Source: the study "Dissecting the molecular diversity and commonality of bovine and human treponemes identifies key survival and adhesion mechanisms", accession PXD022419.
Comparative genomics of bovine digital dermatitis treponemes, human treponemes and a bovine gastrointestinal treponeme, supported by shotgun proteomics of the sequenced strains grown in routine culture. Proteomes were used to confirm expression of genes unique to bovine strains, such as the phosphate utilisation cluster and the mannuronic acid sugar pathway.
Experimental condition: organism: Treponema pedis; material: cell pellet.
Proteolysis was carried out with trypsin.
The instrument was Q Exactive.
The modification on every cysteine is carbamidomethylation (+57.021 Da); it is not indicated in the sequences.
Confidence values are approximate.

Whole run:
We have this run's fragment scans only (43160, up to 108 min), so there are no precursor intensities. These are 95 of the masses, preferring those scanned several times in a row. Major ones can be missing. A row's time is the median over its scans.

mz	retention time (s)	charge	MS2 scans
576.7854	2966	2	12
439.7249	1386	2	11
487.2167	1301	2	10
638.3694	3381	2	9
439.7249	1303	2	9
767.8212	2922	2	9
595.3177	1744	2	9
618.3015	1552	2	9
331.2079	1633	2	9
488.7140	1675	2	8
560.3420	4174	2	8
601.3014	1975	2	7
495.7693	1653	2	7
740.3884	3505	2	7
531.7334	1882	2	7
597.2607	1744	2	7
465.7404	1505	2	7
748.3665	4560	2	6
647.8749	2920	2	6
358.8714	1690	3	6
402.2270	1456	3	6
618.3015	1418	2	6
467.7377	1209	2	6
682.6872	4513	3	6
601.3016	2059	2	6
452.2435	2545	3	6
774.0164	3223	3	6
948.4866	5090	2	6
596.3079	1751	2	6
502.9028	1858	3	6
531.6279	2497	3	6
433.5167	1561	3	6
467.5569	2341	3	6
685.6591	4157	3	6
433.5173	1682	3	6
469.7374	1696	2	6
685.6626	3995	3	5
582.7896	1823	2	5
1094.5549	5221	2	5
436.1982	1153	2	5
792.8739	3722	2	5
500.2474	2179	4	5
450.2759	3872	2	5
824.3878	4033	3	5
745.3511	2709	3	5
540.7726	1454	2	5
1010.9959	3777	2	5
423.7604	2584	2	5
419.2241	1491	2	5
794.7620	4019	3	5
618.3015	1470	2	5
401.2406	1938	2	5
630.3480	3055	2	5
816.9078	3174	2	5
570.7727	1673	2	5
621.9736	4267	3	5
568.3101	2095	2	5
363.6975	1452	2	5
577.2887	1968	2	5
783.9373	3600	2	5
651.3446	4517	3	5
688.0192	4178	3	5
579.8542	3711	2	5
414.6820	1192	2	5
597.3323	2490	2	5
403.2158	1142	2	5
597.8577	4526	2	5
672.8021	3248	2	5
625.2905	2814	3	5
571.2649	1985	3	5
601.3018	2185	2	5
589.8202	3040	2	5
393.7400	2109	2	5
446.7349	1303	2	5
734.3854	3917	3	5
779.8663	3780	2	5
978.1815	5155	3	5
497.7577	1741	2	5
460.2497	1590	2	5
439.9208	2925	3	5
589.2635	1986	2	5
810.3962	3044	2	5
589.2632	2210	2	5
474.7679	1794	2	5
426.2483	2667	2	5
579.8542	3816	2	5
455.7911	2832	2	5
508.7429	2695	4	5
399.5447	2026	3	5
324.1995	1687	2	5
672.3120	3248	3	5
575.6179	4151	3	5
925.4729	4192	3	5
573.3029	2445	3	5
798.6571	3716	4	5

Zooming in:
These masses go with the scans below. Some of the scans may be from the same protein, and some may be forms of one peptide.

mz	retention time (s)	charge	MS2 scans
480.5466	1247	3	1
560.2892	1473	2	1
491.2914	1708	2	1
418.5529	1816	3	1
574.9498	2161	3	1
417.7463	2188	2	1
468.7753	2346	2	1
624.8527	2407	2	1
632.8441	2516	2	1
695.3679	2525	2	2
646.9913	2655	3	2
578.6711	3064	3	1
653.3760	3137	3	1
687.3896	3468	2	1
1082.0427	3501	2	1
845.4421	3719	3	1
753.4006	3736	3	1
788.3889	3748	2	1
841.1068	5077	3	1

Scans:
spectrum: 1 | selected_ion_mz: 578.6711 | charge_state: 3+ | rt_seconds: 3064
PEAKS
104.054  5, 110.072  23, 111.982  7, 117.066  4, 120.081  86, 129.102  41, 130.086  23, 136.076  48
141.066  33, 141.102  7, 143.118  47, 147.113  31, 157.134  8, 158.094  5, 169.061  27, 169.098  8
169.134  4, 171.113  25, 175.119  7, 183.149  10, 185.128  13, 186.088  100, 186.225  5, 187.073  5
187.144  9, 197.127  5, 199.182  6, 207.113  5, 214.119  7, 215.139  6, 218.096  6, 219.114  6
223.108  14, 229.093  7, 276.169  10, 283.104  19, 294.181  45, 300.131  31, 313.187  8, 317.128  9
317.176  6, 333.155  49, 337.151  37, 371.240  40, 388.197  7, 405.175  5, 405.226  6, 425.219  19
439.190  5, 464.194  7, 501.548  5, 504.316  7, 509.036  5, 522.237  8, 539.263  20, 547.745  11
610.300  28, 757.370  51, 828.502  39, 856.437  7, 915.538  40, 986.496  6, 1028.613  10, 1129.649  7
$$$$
Annotation:
| m/z | ion |
|---|---|
| 120.081 | F immonium |
| 129.102 | y1-18 |
| 130.086 | y1-17 |
| 136.076 | Y immonium |
| 143.118 | a2 |
| 147.113 | y1 |
| 171.113 | b2 |
| 276.169 | y2-18 |
| 294.181 | y2 |
| 504.316 | y4 |
| 828.502 | y7 |
| 915.538 | y8 |
| 1028.613 | y9 |
Hits:
1. AVIASYTLSPARPLFK (0.90)
Source protein: Family 1 extracellular solute-binding protein (TPE_2451, S5ZWW4, Treponema pedis)

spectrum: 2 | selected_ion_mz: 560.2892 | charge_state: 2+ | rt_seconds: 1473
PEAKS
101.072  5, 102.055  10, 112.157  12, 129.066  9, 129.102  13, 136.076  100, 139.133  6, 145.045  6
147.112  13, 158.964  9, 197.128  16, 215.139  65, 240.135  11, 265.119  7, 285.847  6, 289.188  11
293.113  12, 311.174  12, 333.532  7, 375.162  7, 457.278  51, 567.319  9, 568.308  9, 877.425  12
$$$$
Annotation:
| m/z | ion |
|---|---|
| 101.072 | Q immonium |
| 102.055 | a1 |
| 129.102 | y1-18 |
| 136.076 | Y immonium |
| 147.112 | y1 |
| 215.139 | a2 |
| 240.135 | int. PAA |
| 265.119 | int. YE-28 |
| 289.188 | y3 |
| 293.113 | int. YE |
| 311.174 | int. PAAA |
| 457.278 | y5 |
| 568.308 | y6-17 |
| 877.425 | y8 |
Hits:
1. EIYEQPAAAK (0.90)
Source protein: Glutamine--fructose-6-phosphate aminotransferase [isomerizing] (glmS, S5ZNS0, Treponema pedis)

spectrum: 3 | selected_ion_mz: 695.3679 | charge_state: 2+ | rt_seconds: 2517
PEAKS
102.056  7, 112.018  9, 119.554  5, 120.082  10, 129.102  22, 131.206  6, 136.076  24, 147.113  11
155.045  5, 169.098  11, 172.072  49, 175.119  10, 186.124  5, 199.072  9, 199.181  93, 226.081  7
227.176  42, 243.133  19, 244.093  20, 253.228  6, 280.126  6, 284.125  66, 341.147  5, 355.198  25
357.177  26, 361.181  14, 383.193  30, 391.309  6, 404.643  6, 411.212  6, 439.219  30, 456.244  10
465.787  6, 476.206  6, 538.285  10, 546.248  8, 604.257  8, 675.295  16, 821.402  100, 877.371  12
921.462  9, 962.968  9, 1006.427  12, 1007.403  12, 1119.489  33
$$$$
Annotation:
| m/z | ion |
|---|---|
| 102.056 | E immonium |
| 129.102 | y1-18 |
| 136.076 | Y immonium |
| 147.113 | y1 |
| 199.181 | a2 |
| 227.176 | b2 |
| 284.125 | int. PAD |
| 357.177 | int. LEN |
| 383.193 | int. VPAD |
| 411.212 | y7^2+ |
| 439.219 | y3 |
| 456.244 | int. LENV |
| 538.285 | y4 |
| 675.295 | int. PADVYE |
| 821.402 | y7 |
Hits:
1. ILENVPADVYEK (0.90)
Source protein: Family 1 extracellular solute-binding protein (TPE_2451, S5ZWW4, Treponema pedis)

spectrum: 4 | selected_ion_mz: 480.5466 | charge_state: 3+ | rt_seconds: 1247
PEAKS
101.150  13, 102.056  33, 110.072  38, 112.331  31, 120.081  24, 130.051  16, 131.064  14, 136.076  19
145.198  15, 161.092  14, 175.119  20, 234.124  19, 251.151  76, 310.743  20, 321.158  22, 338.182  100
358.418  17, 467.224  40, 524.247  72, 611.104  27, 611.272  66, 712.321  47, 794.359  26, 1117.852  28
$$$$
Annotation:
| m/z | ion |
|---|---|
| 102.056 | E immonium |
| 110.072 | H immonium |
| 136.076 | Y immonium |
| 175.119 | y1 |
| 251.151 | b2 |
| 321.158 | y2-17 |
| 338.182 | y2 |
| 467.224 | y3 |
| 524.247 | y4 |
| 611.272 | y5 |
| 712.321 | y6 |
Hits:
1. IHCSTETSGEYR (0.99)
Source protein: Glutamine--fructose-6-phosphate aminotransferase [isomerizing] (glmS, S5ZNS0, Treponema pedis)

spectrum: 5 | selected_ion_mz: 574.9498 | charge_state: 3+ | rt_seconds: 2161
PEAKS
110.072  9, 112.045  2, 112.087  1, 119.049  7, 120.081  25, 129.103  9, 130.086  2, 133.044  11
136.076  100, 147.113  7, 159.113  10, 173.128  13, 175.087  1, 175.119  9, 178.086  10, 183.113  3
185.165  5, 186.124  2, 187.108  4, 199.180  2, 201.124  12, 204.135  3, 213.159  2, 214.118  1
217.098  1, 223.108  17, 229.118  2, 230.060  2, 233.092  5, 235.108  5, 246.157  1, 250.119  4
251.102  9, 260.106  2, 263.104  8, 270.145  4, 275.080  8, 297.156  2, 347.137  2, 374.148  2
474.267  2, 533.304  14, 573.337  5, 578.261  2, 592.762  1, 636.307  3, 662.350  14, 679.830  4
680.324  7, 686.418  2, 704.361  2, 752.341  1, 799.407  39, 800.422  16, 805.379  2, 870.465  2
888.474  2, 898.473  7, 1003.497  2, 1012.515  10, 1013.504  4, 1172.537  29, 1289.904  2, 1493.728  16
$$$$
Annotation:
| m/z | ion |
|---|---|
| 110.072 | H immonium |
| 112.087 | R-17 immonium |
| 133.044 | C(cam) immonium |
| 136.076 | Y immonium |
| 159.113 | int. SV-28 |
| 173.128 | int. SL-28 |
| 175.119 | y1 |
| 183.113 | int. SL-18 |
| 186.124 | int. NV-28 |
| 187.108 | int. SV |
| 201.124 | int. SL |
| 214.118 | int. NV |
| 223.108 | a2 |
| 233.092 | b2-18 |
| 246.157 | y2 |
| 251.102 | b2 |
| 260.106 | int. VC |
| 275.080 | int. CN |
| 347.137 | int. SVC |
| 374.148 | int. VCN |
| 533.304 | y5 |
| 578.261 | y10-17^2+ |
| 636.307 | y11^2+ |
| 662.350 | y6 |
| 679.830 | y12^2+ |
| 799.407 | y7 |
| 898.473 | y8 |
| 1012.515 | y9 |
| 1172.537 | y10 |
Hits:
1. YSLSVCNVHESSLAR selected as M+1 (0.99)
Source protein: Glutamine--fructose-6-phosphate aminotransferase [isomerizing] (glmS, S5ZNS0, Treponema pedis)

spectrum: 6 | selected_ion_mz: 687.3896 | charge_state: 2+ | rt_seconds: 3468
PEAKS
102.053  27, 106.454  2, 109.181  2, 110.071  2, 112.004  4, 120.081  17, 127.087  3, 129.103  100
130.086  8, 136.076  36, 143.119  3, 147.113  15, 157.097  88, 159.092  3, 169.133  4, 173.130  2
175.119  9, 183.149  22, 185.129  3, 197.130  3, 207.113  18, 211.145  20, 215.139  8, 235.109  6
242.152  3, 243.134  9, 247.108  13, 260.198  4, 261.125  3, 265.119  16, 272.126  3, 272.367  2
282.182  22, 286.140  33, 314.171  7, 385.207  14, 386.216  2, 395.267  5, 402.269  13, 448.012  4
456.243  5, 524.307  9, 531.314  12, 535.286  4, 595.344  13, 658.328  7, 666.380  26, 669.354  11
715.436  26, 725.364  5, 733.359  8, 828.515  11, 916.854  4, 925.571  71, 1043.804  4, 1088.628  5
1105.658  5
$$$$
Annotation:
| m/z | ion |
|---|---|
| 102.053 | E immonium |
| 129.103 | a2 |
| 130.086 | y1-17 |
| 136.076 | Y immonium |
| 147.113 | y1 |
| 157.097 | b2 |
| 183.149 | int. PL-28 |
| 185.129 | int. LA |
| 211.145 | int. PL |
| 215.139 | int. LE-28 |
| 243.134 | int. LE |
| 260.198 | y2 |
| 261.125 | int. YP |
| 272.126 | int. EAA |
| 282.182 | int. PLA |
| 286.140 | b3 |
| 314.171 | int. ALE |
| 385.207 | int. ALEA |
| 395.267 | int. PLAL |
| 402.269 | y4 |
| 524.307 | int. PLALE |
| 531.314 | y5 |
| 595.344 | int. PLALEA |
| 715.436 | y7 |
| 828.515 | y8 |
| 925.571 | y9 |
| 1088.628 | y10 |
Hits:
1. GVEYPLALEAALK (0.99)
Source protein: Glutamine--fructose-6-phosphate aminotransferase [isomerizing] (glmS, S5ZNS0, Treponema pedis)

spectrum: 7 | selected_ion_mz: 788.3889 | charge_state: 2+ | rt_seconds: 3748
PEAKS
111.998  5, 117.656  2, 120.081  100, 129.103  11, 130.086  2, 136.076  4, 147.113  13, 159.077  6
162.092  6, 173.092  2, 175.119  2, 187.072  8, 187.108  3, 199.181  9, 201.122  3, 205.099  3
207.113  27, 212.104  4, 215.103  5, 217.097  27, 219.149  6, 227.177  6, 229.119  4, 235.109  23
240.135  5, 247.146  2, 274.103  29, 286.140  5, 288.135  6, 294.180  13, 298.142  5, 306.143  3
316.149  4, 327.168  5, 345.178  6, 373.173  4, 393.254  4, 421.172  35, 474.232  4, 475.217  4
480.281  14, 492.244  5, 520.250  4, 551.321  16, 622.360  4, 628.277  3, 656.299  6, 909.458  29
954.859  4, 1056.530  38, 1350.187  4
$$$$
Annotation:
| m/z | ion |
|---|---|
| 120.081 | F immonium |
| 129.103 | y1-18 |
| 130.086 | y1-17 |
| 147.113 | y1 |
| 159.077 | int. SA |
| 173.092 | int. TA |
| 187.072 | int. AD |
| 187.108 | int. SV |
| 205.099 | int. FG |
| 207.113 | a2 |
| 215.103 | int. DV |
| 217.097 | b2-18 |
| 219.149 | int. VF-28 |
| 235.109 | b2 |
| 247.146 | int. VF |
| 274.103 | int. SAD |
| 286.140 | int. ADV |
| 288.135 | b3-18 |
| 294.180 | y2 |
| 306.143 | b3 |
| 373.173 | int. SADV |
| 393.254 | y3 |
| 421.172 | b4 |
| 480.281 | y4 |
| 492.244 | a5 |
| 520.250 | b5 |
| 551.321 | y5 |
| 622.360 | y6 |
| 909.458 | y9 |
| 1056.530 | y10 |
Hits:
1. FSADVFGETAASVFK (0.99)
Source protein: Glutamine--fructose-6-phosphate aminotransferase [isomerizing] (glmS, S5ZNS0, Treponema pedis)

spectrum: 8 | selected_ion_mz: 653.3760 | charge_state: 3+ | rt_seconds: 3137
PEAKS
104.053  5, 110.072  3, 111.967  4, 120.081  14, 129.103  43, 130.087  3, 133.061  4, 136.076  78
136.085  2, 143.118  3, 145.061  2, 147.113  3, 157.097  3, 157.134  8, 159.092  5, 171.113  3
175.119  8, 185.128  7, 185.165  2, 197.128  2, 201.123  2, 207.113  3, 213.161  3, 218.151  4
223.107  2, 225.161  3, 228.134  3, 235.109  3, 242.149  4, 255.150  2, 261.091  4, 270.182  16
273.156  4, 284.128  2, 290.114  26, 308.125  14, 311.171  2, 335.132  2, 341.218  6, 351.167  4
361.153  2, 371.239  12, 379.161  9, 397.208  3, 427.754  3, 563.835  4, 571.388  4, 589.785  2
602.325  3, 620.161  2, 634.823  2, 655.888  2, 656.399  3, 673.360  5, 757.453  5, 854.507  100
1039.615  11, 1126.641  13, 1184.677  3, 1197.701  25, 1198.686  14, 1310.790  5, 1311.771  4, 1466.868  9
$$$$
Annotation:
| m/z | ion |
|---|---|
| 129.103 | int. GV-28 |
| 136.076 | Y immonium |
| 143.118 | int. IG-28 |
| 145.061 | b2 |
| 157.097 | int. GV |
| 157.134 | int. AI-28 |
| 171.113 | int. IG |
| 175.119 | y1 |
| 185.128 | int. AI |
| 185.165 | int. VI-28 |
| 207.113 | int. YA-28 |
| 213.161 | int. VI |
| 235.109 | int. YA |
| 242.149 | int. AIG |
| 270.182 | int. IGV |
| 273.156 | int. SGK |
| 290.114 | b3-18 |
| 308.125 | b3 |
| 341.218 | int. AIGV |
| 351.167 | a4 |
| 361.153 | b4-18 |
| 379.161 | b4 |
| 397.208 | int. PGEL |
| 427.754 | y8^2+ |
| 563.835 | y11^2+ |
| 571.388 | y5 |
| 655.888 | y13^2+ |
| 757.453 | y7 |
| 854.507 | y8 |
| 1039.615 | y10 |
| 1126.641 | y11 |
| 1197.701 | y12 |
| 1310.790 | y13 |
| 1466.868 | y15 |
Hits:
1. GSYAIGVIASGKPGELIAVR (0.99)
Source protein: Glutamine--fructose-6-phosphate aminotransferase [isomerizing] (glmS, S5ZNS0, Treponema pedis)

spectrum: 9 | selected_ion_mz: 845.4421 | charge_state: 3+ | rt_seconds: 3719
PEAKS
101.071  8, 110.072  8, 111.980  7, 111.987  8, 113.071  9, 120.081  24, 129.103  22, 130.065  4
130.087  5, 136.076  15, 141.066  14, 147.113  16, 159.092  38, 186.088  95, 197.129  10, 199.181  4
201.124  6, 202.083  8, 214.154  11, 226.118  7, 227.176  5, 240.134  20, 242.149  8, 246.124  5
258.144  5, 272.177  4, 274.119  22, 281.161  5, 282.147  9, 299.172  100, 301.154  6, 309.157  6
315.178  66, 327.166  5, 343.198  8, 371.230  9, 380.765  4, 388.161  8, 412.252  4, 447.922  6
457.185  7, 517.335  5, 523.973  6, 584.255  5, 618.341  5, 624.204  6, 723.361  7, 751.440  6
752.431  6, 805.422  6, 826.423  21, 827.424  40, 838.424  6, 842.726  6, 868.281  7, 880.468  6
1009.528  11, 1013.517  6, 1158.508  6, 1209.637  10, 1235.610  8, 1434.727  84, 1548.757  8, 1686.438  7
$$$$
Annotation:
| m/z | ion |
|---|---|
| 101.071 | Q immonium |
| 129.103 | y1-18 |
| 130.087 | y1-17 |
| 136.076 | Y immonium |
| 147.113 | y1 |
| 159.092 | W immonium |
| 186.088 | b2 |
| 199.181 | int. IL-28 |
| 201.124 | int. LS |
| 202.083 | int. NS |
| 226.118 | int. PQ |
| 227.176 | int. IL |
| 240.134 | int. KE-18 |
| 246.124 | int. SW-28 |
| 258.144 | int. KE |
| 274.119 | int. SW |
| 281.161 | b3-18 |
| 282.147 | b3-17 |
| 299.172 | b3 |
| 301.154 | int. NSV |
| 309.157 | int. PQT-18 |
| 327.166 | int. PQT |
| 371.230 | y3-18 |
| 388.161 | int. SWN |
| 412.252 | b4 |
| 517.335 | y4 |
| 751.440 | y6 |
| 880.468 | y7 |
| 1009.528 | y8 |
| 1209.637 | y10 |
| 1434.727 | y12 |
Hits:
1. NAILSWNSVNPQTVEEAYKELK selected as M+1 (0.90)
Source protein: Family 1 extracellular solute-binding protein (TPE_2451, S5ZWW4, Treponema pedis)

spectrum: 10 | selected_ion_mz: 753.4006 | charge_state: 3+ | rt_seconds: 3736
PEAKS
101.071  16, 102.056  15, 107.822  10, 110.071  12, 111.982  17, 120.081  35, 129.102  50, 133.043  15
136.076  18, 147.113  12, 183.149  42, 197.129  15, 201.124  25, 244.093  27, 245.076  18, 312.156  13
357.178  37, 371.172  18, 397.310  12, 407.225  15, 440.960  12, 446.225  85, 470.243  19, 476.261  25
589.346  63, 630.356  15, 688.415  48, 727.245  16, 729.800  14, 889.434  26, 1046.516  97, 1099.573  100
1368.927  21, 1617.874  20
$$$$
Annotation:
| m/z | ion |
|---|---|
| 102.056 | E immonium |
| 110.071 | H immonium |
| 129.102 | y1-18 |
| 133.043 | C(cam) immonium |
| 147.113 | y1 |
| 244.093 | int. EN |
| 245.076 | int. DE |
| 357.178 | int. ENI |
| 371.172 | int. PIC |
| 446.225 | y4 |
| 470.243 | int. PICV |
| 476.261 | b5 |
| 589.346 | b6 |
| 688.415 | b7 |
| 1099.573 | y10 |
Hits:
1. HGPLALVDENIPICVIAPSDK (0.90)
Source protein: Glutamine--fructose-6-phosphate aminotransferase [isomerizing] (glmS, S5ZNS0, Treponema pedis)

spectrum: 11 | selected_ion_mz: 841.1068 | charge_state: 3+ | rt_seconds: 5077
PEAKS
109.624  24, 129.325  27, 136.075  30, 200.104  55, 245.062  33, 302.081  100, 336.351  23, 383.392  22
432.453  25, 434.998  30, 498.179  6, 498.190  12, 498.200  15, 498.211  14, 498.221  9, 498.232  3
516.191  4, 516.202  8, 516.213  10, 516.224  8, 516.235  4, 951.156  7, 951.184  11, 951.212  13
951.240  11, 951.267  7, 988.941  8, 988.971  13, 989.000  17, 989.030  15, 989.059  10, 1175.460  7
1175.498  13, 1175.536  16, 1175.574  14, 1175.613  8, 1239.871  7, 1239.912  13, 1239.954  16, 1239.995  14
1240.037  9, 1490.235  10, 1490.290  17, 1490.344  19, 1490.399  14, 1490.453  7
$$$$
Annotation:
| m/z | ion |
|---|---|
| 200.104 | y3^2+ |
Hits:
1. LGN(+0.98)NAVHAAM(+15.99)AGKTKCVIGLVHDK (0.15)
2. LGNN(+0.98)AVHAAM(+15.99)AGKTKCVIGLVHDK (0.15)
Source protein: a variant or close relative of ATP-dependent 6-phosphofructokinase (pfkA, A0AA87TGX3, Treponema medium), if the peptide is right

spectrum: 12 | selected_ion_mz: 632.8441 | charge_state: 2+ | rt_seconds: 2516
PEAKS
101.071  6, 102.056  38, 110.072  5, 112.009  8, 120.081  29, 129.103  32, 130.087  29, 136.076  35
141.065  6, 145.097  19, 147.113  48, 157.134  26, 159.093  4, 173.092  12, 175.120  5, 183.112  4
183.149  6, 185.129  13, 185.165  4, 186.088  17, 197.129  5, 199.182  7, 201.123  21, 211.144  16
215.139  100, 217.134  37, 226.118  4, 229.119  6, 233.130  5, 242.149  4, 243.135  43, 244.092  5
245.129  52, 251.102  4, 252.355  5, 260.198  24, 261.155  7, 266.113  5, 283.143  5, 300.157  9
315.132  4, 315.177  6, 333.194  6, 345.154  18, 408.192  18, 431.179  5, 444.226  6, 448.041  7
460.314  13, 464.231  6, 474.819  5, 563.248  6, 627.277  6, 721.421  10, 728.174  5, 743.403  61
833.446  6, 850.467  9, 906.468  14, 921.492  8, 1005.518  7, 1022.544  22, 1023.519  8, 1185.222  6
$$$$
Annotation:
| m/z | ion |
|---|---|
| 102.056 | E immonium |
| 120.081 | F immonium |
| 129.103 | y1-18 |
| 130.087 | y1-17 |
| 147.113 | y1 |
| 215.139 | a2 |
| 243.135 | b2 |
| 260.198 | y2 |
| 315.132 | int. AEN |
| 431.179 | int. ETAE |
| 460.314 | y4 |
| 721.421 | y6 |
| 833.446 | y7-17 |
| 850.467 | y7 |
| 921.492 | y8 |
| 1005.518 | y9-17 |
| 1022.544 | y9 |
Hits:
1. LETAENFTVIK (0.99)
Source protein: Glutamine--fructose-6-phosphate aminotransferase [isomerizing] (glmS, S5ZNS0, Treponema pedis)

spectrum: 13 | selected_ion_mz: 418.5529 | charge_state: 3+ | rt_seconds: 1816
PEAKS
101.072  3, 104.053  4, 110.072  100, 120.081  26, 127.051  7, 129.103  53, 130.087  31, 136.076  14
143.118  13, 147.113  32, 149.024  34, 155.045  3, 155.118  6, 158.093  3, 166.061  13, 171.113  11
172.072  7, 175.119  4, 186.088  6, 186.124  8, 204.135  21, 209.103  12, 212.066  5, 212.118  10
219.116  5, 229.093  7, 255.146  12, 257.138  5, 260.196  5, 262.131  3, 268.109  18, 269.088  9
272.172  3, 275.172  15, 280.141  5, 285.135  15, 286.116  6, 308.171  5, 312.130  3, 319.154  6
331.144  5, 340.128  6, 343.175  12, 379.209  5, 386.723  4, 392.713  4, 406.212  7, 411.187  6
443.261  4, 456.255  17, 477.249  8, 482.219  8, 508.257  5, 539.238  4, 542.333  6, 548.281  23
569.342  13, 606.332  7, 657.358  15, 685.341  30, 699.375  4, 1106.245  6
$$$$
Annotation:
| m/z | ion |
|---|---|
| 104.053 | M immonium |
| 110.072 | H immonium |
| 129.103 | y1-18 |
| 130.087 | y1-17 |
| 143.118 | a2 |
| 147.113 | y1 |
| 158.093 | int. NA-28 |
| 171.113 | b2 |
| 172.072 | int. GN |
| 186.088 | int. NA |
| 186.124 | y2-18 |
| 204.135 | y2 |
| 209.103 | int. HA |
| 229.093 | int. NN |
| 275.172 | y3 |
| 280.141 | int. HAA |
| 286.116 | int. GNN |
| 308.171 | int. AVH |
| 331.144 | int. AMAG |
| 343.175 | y7^2+ |
| 379.209 | int. AVHA |
| 392.713 | y8^2+ |
| 406.212 | y4 |
| 477.249 | y5 |
| 548.281 | y6 |
| 685.341 | y7 |
Hits:
1. LGNNAVHAAMAGK (0.99)
Source protein: ATP-dependent 6-phosphofructokinase (pfkA, A0AA87TGX3, Treponema medium)

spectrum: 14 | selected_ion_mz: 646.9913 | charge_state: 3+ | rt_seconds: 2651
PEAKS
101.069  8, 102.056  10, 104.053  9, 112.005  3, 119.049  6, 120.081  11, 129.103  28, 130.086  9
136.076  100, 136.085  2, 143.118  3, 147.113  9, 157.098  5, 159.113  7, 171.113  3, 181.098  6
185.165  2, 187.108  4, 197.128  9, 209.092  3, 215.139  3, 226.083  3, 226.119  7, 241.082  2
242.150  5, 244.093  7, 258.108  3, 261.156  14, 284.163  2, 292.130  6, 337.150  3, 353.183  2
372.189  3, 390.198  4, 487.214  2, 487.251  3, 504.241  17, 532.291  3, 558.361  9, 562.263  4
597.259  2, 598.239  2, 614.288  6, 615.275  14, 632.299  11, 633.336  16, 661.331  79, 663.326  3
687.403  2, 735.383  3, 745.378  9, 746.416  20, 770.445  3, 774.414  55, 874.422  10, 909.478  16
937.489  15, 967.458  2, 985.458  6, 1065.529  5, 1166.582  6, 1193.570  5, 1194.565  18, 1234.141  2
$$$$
Annotation:
| m/z | ion |
|---|---|
| 102.056 | E immonium |
| 120.081 | F immonium |
| 129.103 | y1-18 |
| 130.086 | y1-17 |
| 136.076 | Y immonium |
| 147.113 | y1 |
| 226.083 | int. NE-18 |
| 242.150 | int. IQ |
| 244.093 | int. NE |
| 258.108 | int. QE |
| 261.156 | y2 |
| 292.130 | int. YQ |
| 372.189 | y3-18 |
| 390.198 | y3 |
| 487.214 | y4-17 |
| 504.241 | y4 |
| 532.291 | b4 |
| 562.263 | int. FREE |
| 614.288 | y5-18 |
| 615.275 | y5-17 |
| 632.299 | y5 |
| 633.336 | a5 |
| 661.331 | b5 |
| 745.378 | y6 |
| 746.416 | a6 |
| 774.414 | b6 |
| 874.422 | y7 |
| 909.478 | a7 |
| 937.489 | b7 |
| 985.458 | y8-17 |
| 1065.529 | b8 |
| 1166.582 | a9 |
| 1194.565 | b9 |
Hits:
1. VFREEIYQEIQNENK (0.99)
Source protein: Translational regulator CsrA (csrA, S5ZPZ3, Treponema pedis)

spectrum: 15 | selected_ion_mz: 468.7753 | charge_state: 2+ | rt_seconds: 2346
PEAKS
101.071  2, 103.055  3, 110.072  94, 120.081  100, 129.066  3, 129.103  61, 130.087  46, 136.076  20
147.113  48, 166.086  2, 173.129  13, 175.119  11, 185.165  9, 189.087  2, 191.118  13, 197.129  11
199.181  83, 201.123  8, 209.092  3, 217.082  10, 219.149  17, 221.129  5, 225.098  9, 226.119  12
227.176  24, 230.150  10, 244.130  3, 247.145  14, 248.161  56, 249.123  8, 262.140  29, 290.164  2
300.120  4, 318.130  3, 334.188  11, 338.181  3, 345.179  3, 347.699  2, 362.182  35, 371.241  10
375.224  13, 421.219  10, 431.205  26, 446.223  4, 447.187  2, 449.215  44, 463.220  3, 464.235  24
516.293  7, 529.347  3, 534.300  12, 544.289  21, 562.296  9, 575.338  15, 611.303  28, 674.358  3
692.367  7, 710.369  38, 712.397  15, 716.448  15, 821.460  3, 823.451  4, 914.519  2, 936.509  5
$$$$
Annotation:
| m/z | ion |
|---|---|
| 120.081 | F immonium |
| 129.103 | y1-18 |
| 130.087 | y1-17 |
| 147.113 | y1 |
| 189.087 | int. TD-28 |
| 199.181 | a2 |
| 217.082 | int. TD |
| 219.149 | int. VF-28 |
| 221.129 | int. FT-28 |
| 227.176 | b2 |
| 230.150 | y2-18 |
| 247.145 | int. VF |
| 248.161 | y2 |
| 249.123 | int. FT |
| 300.120 | int. TDT-18 |
| 318.130 | int. TDT |
| 345.179 | y3-18 |
| 446.223 | y4-18 |
| 463.220 | int. VFTD |
| 464.235 | y4 |
| 611.303 | y5 |
| 692.367 | y6-18 |
| 710.369 | y6 |
| 823.451 | y7 |
Hits:
1. LIVFTDTK (0.99)
Source protein: Glutamine--fructose-6-phosphate aminotransferase [isomerizing] (glmS, S5ZNS0, Treponema pedis)

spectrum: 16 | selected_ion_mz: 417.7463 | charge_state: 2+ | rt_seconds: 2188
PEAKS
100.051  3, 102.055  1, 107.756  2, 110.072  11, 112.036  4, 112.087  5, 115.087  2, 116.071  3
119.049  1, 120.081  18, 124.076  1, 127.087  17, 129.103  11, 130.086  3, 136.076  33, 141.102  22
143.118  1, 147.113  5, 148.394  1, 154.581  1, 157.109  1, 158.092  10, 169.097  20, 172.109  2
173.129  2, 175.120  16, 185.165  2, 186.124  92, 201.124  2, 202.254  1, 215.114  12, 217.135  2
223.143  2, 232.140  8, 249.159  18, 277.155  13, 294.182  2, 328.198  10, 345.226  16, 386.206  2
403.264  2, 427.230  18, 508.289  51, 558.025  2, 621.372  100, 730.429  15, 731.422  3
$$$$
Annotation:
| m/z | ion |
|---|---|
| 112.087 | R-17 immonium |
| 136.076 | Y immonium |
| 157.109 | y1-18 |
| 158.092 | y1-17 |
| 175.120 | y1 |
| 186.124 | a2 |
| 215.114 | y2-17 |
| 232.140 | y2 |
| 249.159 | int. LY-28 |
| 277.155 | int. LY |
| 328.198 | y3-17 |
| 345.226 | y3 |
| 508.289 | y4 |
| 621.372 | y5 |
Hits:
1. NVLYLGR (0.98)
Source protein: Glutamine--fructose-6-phosphate aminotransferase [isomerizing] (glmS, S5ZNS0, Treponema pedis)

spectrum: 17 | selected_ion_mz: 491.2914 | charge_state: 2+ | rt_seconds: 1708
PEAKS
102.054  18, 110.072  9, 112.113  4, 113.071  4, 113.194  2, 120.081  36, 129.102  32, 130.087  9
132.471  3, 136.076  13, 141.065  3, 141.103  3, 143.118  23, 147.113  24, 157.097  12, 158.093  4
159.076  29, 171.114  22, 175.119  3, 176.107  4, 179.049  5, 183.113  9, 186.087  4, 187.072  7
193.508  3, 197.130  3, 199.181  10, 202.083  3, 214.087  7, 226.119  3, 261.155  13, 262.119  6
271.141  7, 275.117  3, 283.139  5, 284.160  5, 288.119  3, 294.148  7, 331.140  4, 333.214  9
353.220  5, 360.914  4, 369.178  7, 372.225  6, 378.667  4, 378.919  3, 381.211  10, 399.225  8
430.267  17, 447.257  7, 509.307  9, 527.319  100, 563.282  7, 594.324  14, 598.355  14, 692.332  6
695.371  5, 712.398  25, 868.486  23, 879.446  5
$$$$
Annotation:
| m/z | ion |
|---|---|
| 129.102 | y1-18 |
| 130.087 | y1-17 |
| 143.118 | a2 |
| 147.113 | y1 |
| 157.097 | int. GV |
| 158.093 | int. NA-28 |
| 171.114 | b2 |
| 186.087 | int. NA |
| 271.141 | int. GVN |
| 283.139 | int. NAP |
| 284.160 | int. PSV |
| 333.214 | y3 |
| 381.211 | int. PPSV |
| 430.267 | y4 |
| 509.307 | y5-18 |
| 527.319 | y5 |
| 598.355 | y6 |
| 695.371 | y7-17 |
| 712.398 | y7 |
| 868.486 | y9 |
Hits:
1. IGVNAPPSVK (0.99)
Source protein: Translational regulator CsrA (csrA, S5ZPZ3, Treponema pedis)

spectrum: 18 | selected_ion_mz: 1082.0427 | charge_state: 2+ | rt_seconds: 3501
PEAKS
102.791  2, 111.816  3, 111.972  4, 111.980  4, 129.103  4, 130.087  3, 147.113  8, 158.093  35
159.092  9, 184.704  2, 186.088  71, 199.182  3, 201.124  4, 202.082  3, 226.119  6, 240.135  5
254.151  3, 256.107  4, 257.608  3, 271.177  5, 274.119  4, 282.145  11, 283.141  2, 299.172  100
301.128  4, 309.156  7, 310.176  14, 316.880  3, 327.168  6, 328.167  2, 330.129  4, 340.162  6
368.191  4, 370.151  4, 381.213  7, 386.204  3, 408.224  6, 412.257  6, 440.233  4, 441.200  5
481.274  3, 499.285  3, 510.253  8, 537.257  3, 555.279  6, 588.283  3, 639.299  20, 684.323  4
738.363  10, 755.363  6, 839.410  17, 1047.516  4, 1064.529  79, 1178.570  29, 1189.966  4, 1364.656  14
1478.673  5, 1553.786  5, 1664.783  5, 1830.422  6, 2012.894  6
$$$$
Annotation:
| m/z | ion |
|---|---|
| 129.103 | y1-18 |
| 130.087 | y1-17 |
| 147.113 | y1 |
| 158.093 | a2 |
| 159.092 | W immonium |
| 186.088 | b2 |
| 201.124 | int. LS |
| 202.082 | int. NS |
| 226.119 | int. PQ |
| 256.107 | int. SW-18 |
| 271.177 | a3 |
| 274.119 | int. SW |
| 282.145 | b3-17 |
| 299.172 | b3 |
| 301.128 | int. WN |
| 309.156 | int. PQT-18 |
| 310.176 | y2 |
| 327.168 | int. PQT |
| 330.129 | int. EEA |
| 340.162 | int. NPQ |
| 381.213 | y3 |
| 412.257 | b4 |
| 481.274 | b5-18 |
| 499.285 | b5 |
| 510.253 | y4 |
| 555.279 | int. PQTVE |
| 639.299 | y5 |
| 684.323 | int. PQTVEE |
| 738.363 | y6 |
| 839.410 | y7 |
| 1047.516 | y9-17 |
| 1064.529 | y9 |
| 1178.570 | y10 |
| 1364.656 | y12 |
| 1664.783 | y14 |
Hits:
1. NAILSWNSVNPQTVEEAYK (0.99)
Source protein: Family 1 extracellular solute-binding protein (TPE_2451, S5ZWW4, Treponema pedis)

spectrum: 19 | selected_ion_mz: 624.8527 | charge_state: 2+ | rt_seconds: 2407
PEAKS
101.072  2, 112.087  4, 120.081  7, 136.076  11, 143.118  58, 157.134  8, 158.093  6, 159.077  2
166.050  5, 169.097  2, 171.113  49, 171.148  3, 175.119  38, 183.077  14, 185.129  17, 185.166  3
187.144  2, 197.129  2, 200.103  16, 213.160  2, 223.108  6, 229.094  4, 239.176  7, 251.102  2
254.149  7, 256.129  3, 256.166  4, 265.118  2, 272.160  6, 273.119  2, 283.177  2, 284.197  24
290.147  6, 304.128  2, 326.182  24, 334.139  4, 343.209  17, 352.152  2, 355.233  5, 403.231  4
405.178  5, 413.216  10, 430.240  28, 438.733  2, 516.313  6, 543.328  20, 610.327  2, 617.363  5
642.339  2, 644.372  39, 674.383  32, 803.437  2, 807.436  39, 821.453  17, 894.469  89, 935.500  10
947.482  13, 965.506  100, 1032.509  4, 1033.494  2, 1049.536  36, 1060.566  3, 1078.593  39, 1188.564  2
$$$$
Against scan 1, the neutral mass is about 485.30 Da lighter. The peaks in common include that scan's b2. Moved by the same mass: that scan's y7 to 343.209 (y3 here), y8 to 430.240 (y4 here).
Annotation:
| m/z | ion |
|---|---|
| 112.087 | R-17 immonium |
| 136.076 | Y immonium |
| 143.118 | a2 |
| 157.134 | int. IA-28 |
| 158.093 | y1-17 |
| 159.077 | int. AS |
| 169.097 | int. PA |
| 171.113 | b2 |
| 175.119 | y1 |
| 185.129 | int. IA |
| 185.166 | int. VI-28 |
| 213.160 | int. VI |
| 223.108 | int. SY-28 |
| 251.102 | int. SY |
| 254.149 | int. IAS-18 |
| 256.129 | int. SPA |
| 265.118 | int. YT |
| 272.160 | int. IAS |
| 284.197 | b3 |
| 326.182 | y3-17 |
| 334.139 | int. SYT-18 |
| 343.209 | y3 |
| 352.152 | int. SYT |
| 355.233 | b4 |
| 413.216 | y4-17 |
| 430.240 | y4 |
| 438.733 | y8-18^2+ |
| 543.328 | y5 |
| 644.372 | y6 |
| 807.436 | y7 |
| 894.469 | y8 |
| 965.506 | y9 |
| 1078.593 | y10 |
Hits:
1. AVIASYTLSPAR (0.99)
Source protein: Family 1 extracellular solute-binding protein (TPE_2451, S5ZWW4, Treponema pedis)

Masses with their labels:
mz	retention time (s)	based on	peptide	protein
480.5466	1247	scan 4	IHCSTETSGEYR	glmS
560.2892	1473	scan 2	EIYEQPAAAK	glmS
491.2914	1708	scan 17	IGVNAPPSVK	csrA
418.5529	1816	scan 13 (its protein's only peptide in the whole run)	LGNNAVHAAMAGK	pfkA (rests on one peptide)
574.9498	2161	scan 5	YSLSVCNVHESSLAR selected as M+1	glmS
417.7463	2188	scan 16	NVLYLGR	glmS
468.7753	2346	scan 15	LIVFTDTK	glmS
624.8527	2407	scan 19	AVIASYTLSPAR	Family 1 extracellular solute-binding protein (S5ZWW4)
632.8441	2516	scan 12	LETAENFTVIK	glmS
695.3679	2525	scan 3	ILENVPADVYEK	Family 1 extracellular solute-binding protein (S5ZWW4)
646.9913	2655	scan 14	VFREEIYQEIQNENK	csrA
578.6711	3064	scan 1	AVIASYTLSPARPLFK	Family 1 extracellular solute-binding protein (S5ZWW4)
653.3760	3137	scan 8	GSYAIGVIASGKPGELIAVR	glmS
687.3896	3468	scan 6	GVEYPLALEAALK	glmS
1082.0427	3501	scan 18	NAILSWNSVNPQTVEEAYK	Family 1 extracellular solute-binding protein (S5ZWW4)
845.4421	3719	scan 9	NAILSWNSVNPQTVEEAYKELK selected as M+1	Family 1 extracellular solute-binding protein (S5ZWW4)
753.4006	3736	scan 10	HGPLALVDENIPICVIAPSDK	glmS
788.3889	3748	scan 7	FSADVFGETAASVFK	glmS
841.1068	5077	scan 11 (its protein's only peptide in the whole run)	LGN(+0.98)NAVHAAM(+15.99)AGKTKCVIGLVHDK (only a guess)	a variant or close relative of pfkA, if the peptide is right (rests on one peptide)

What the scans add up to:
- Scans 1, 3, 9, 18 and 19: 5 peptides of Family 1 extracellular solute-binding protein (TPE_2451, S5ZWW4, Treponema pedis). These scans cover residues 353-364, 377-392 and 403-424 of its 436 residues.
- Scans 2, 4, 5, 6, 7, 8, 10, 12, 15 and 16: 10 peptides of Glutamine--fructose-6-phosphate aminotransferase [isomerizing] (glmS, S5ZNS0, Treponema pedis). These scans cover residues 157-176, 259-268, 279-293, 323-334, 372-386, 470-489, 508-528, 547-554 and 557-567 of its 612 residues.
- Scans 14 and 17: 2 peptides of Translational regulator CsrA (csrA, S5ZPZ3, Treponema pedis). These scans cover residues 32-56 of its 76 residues.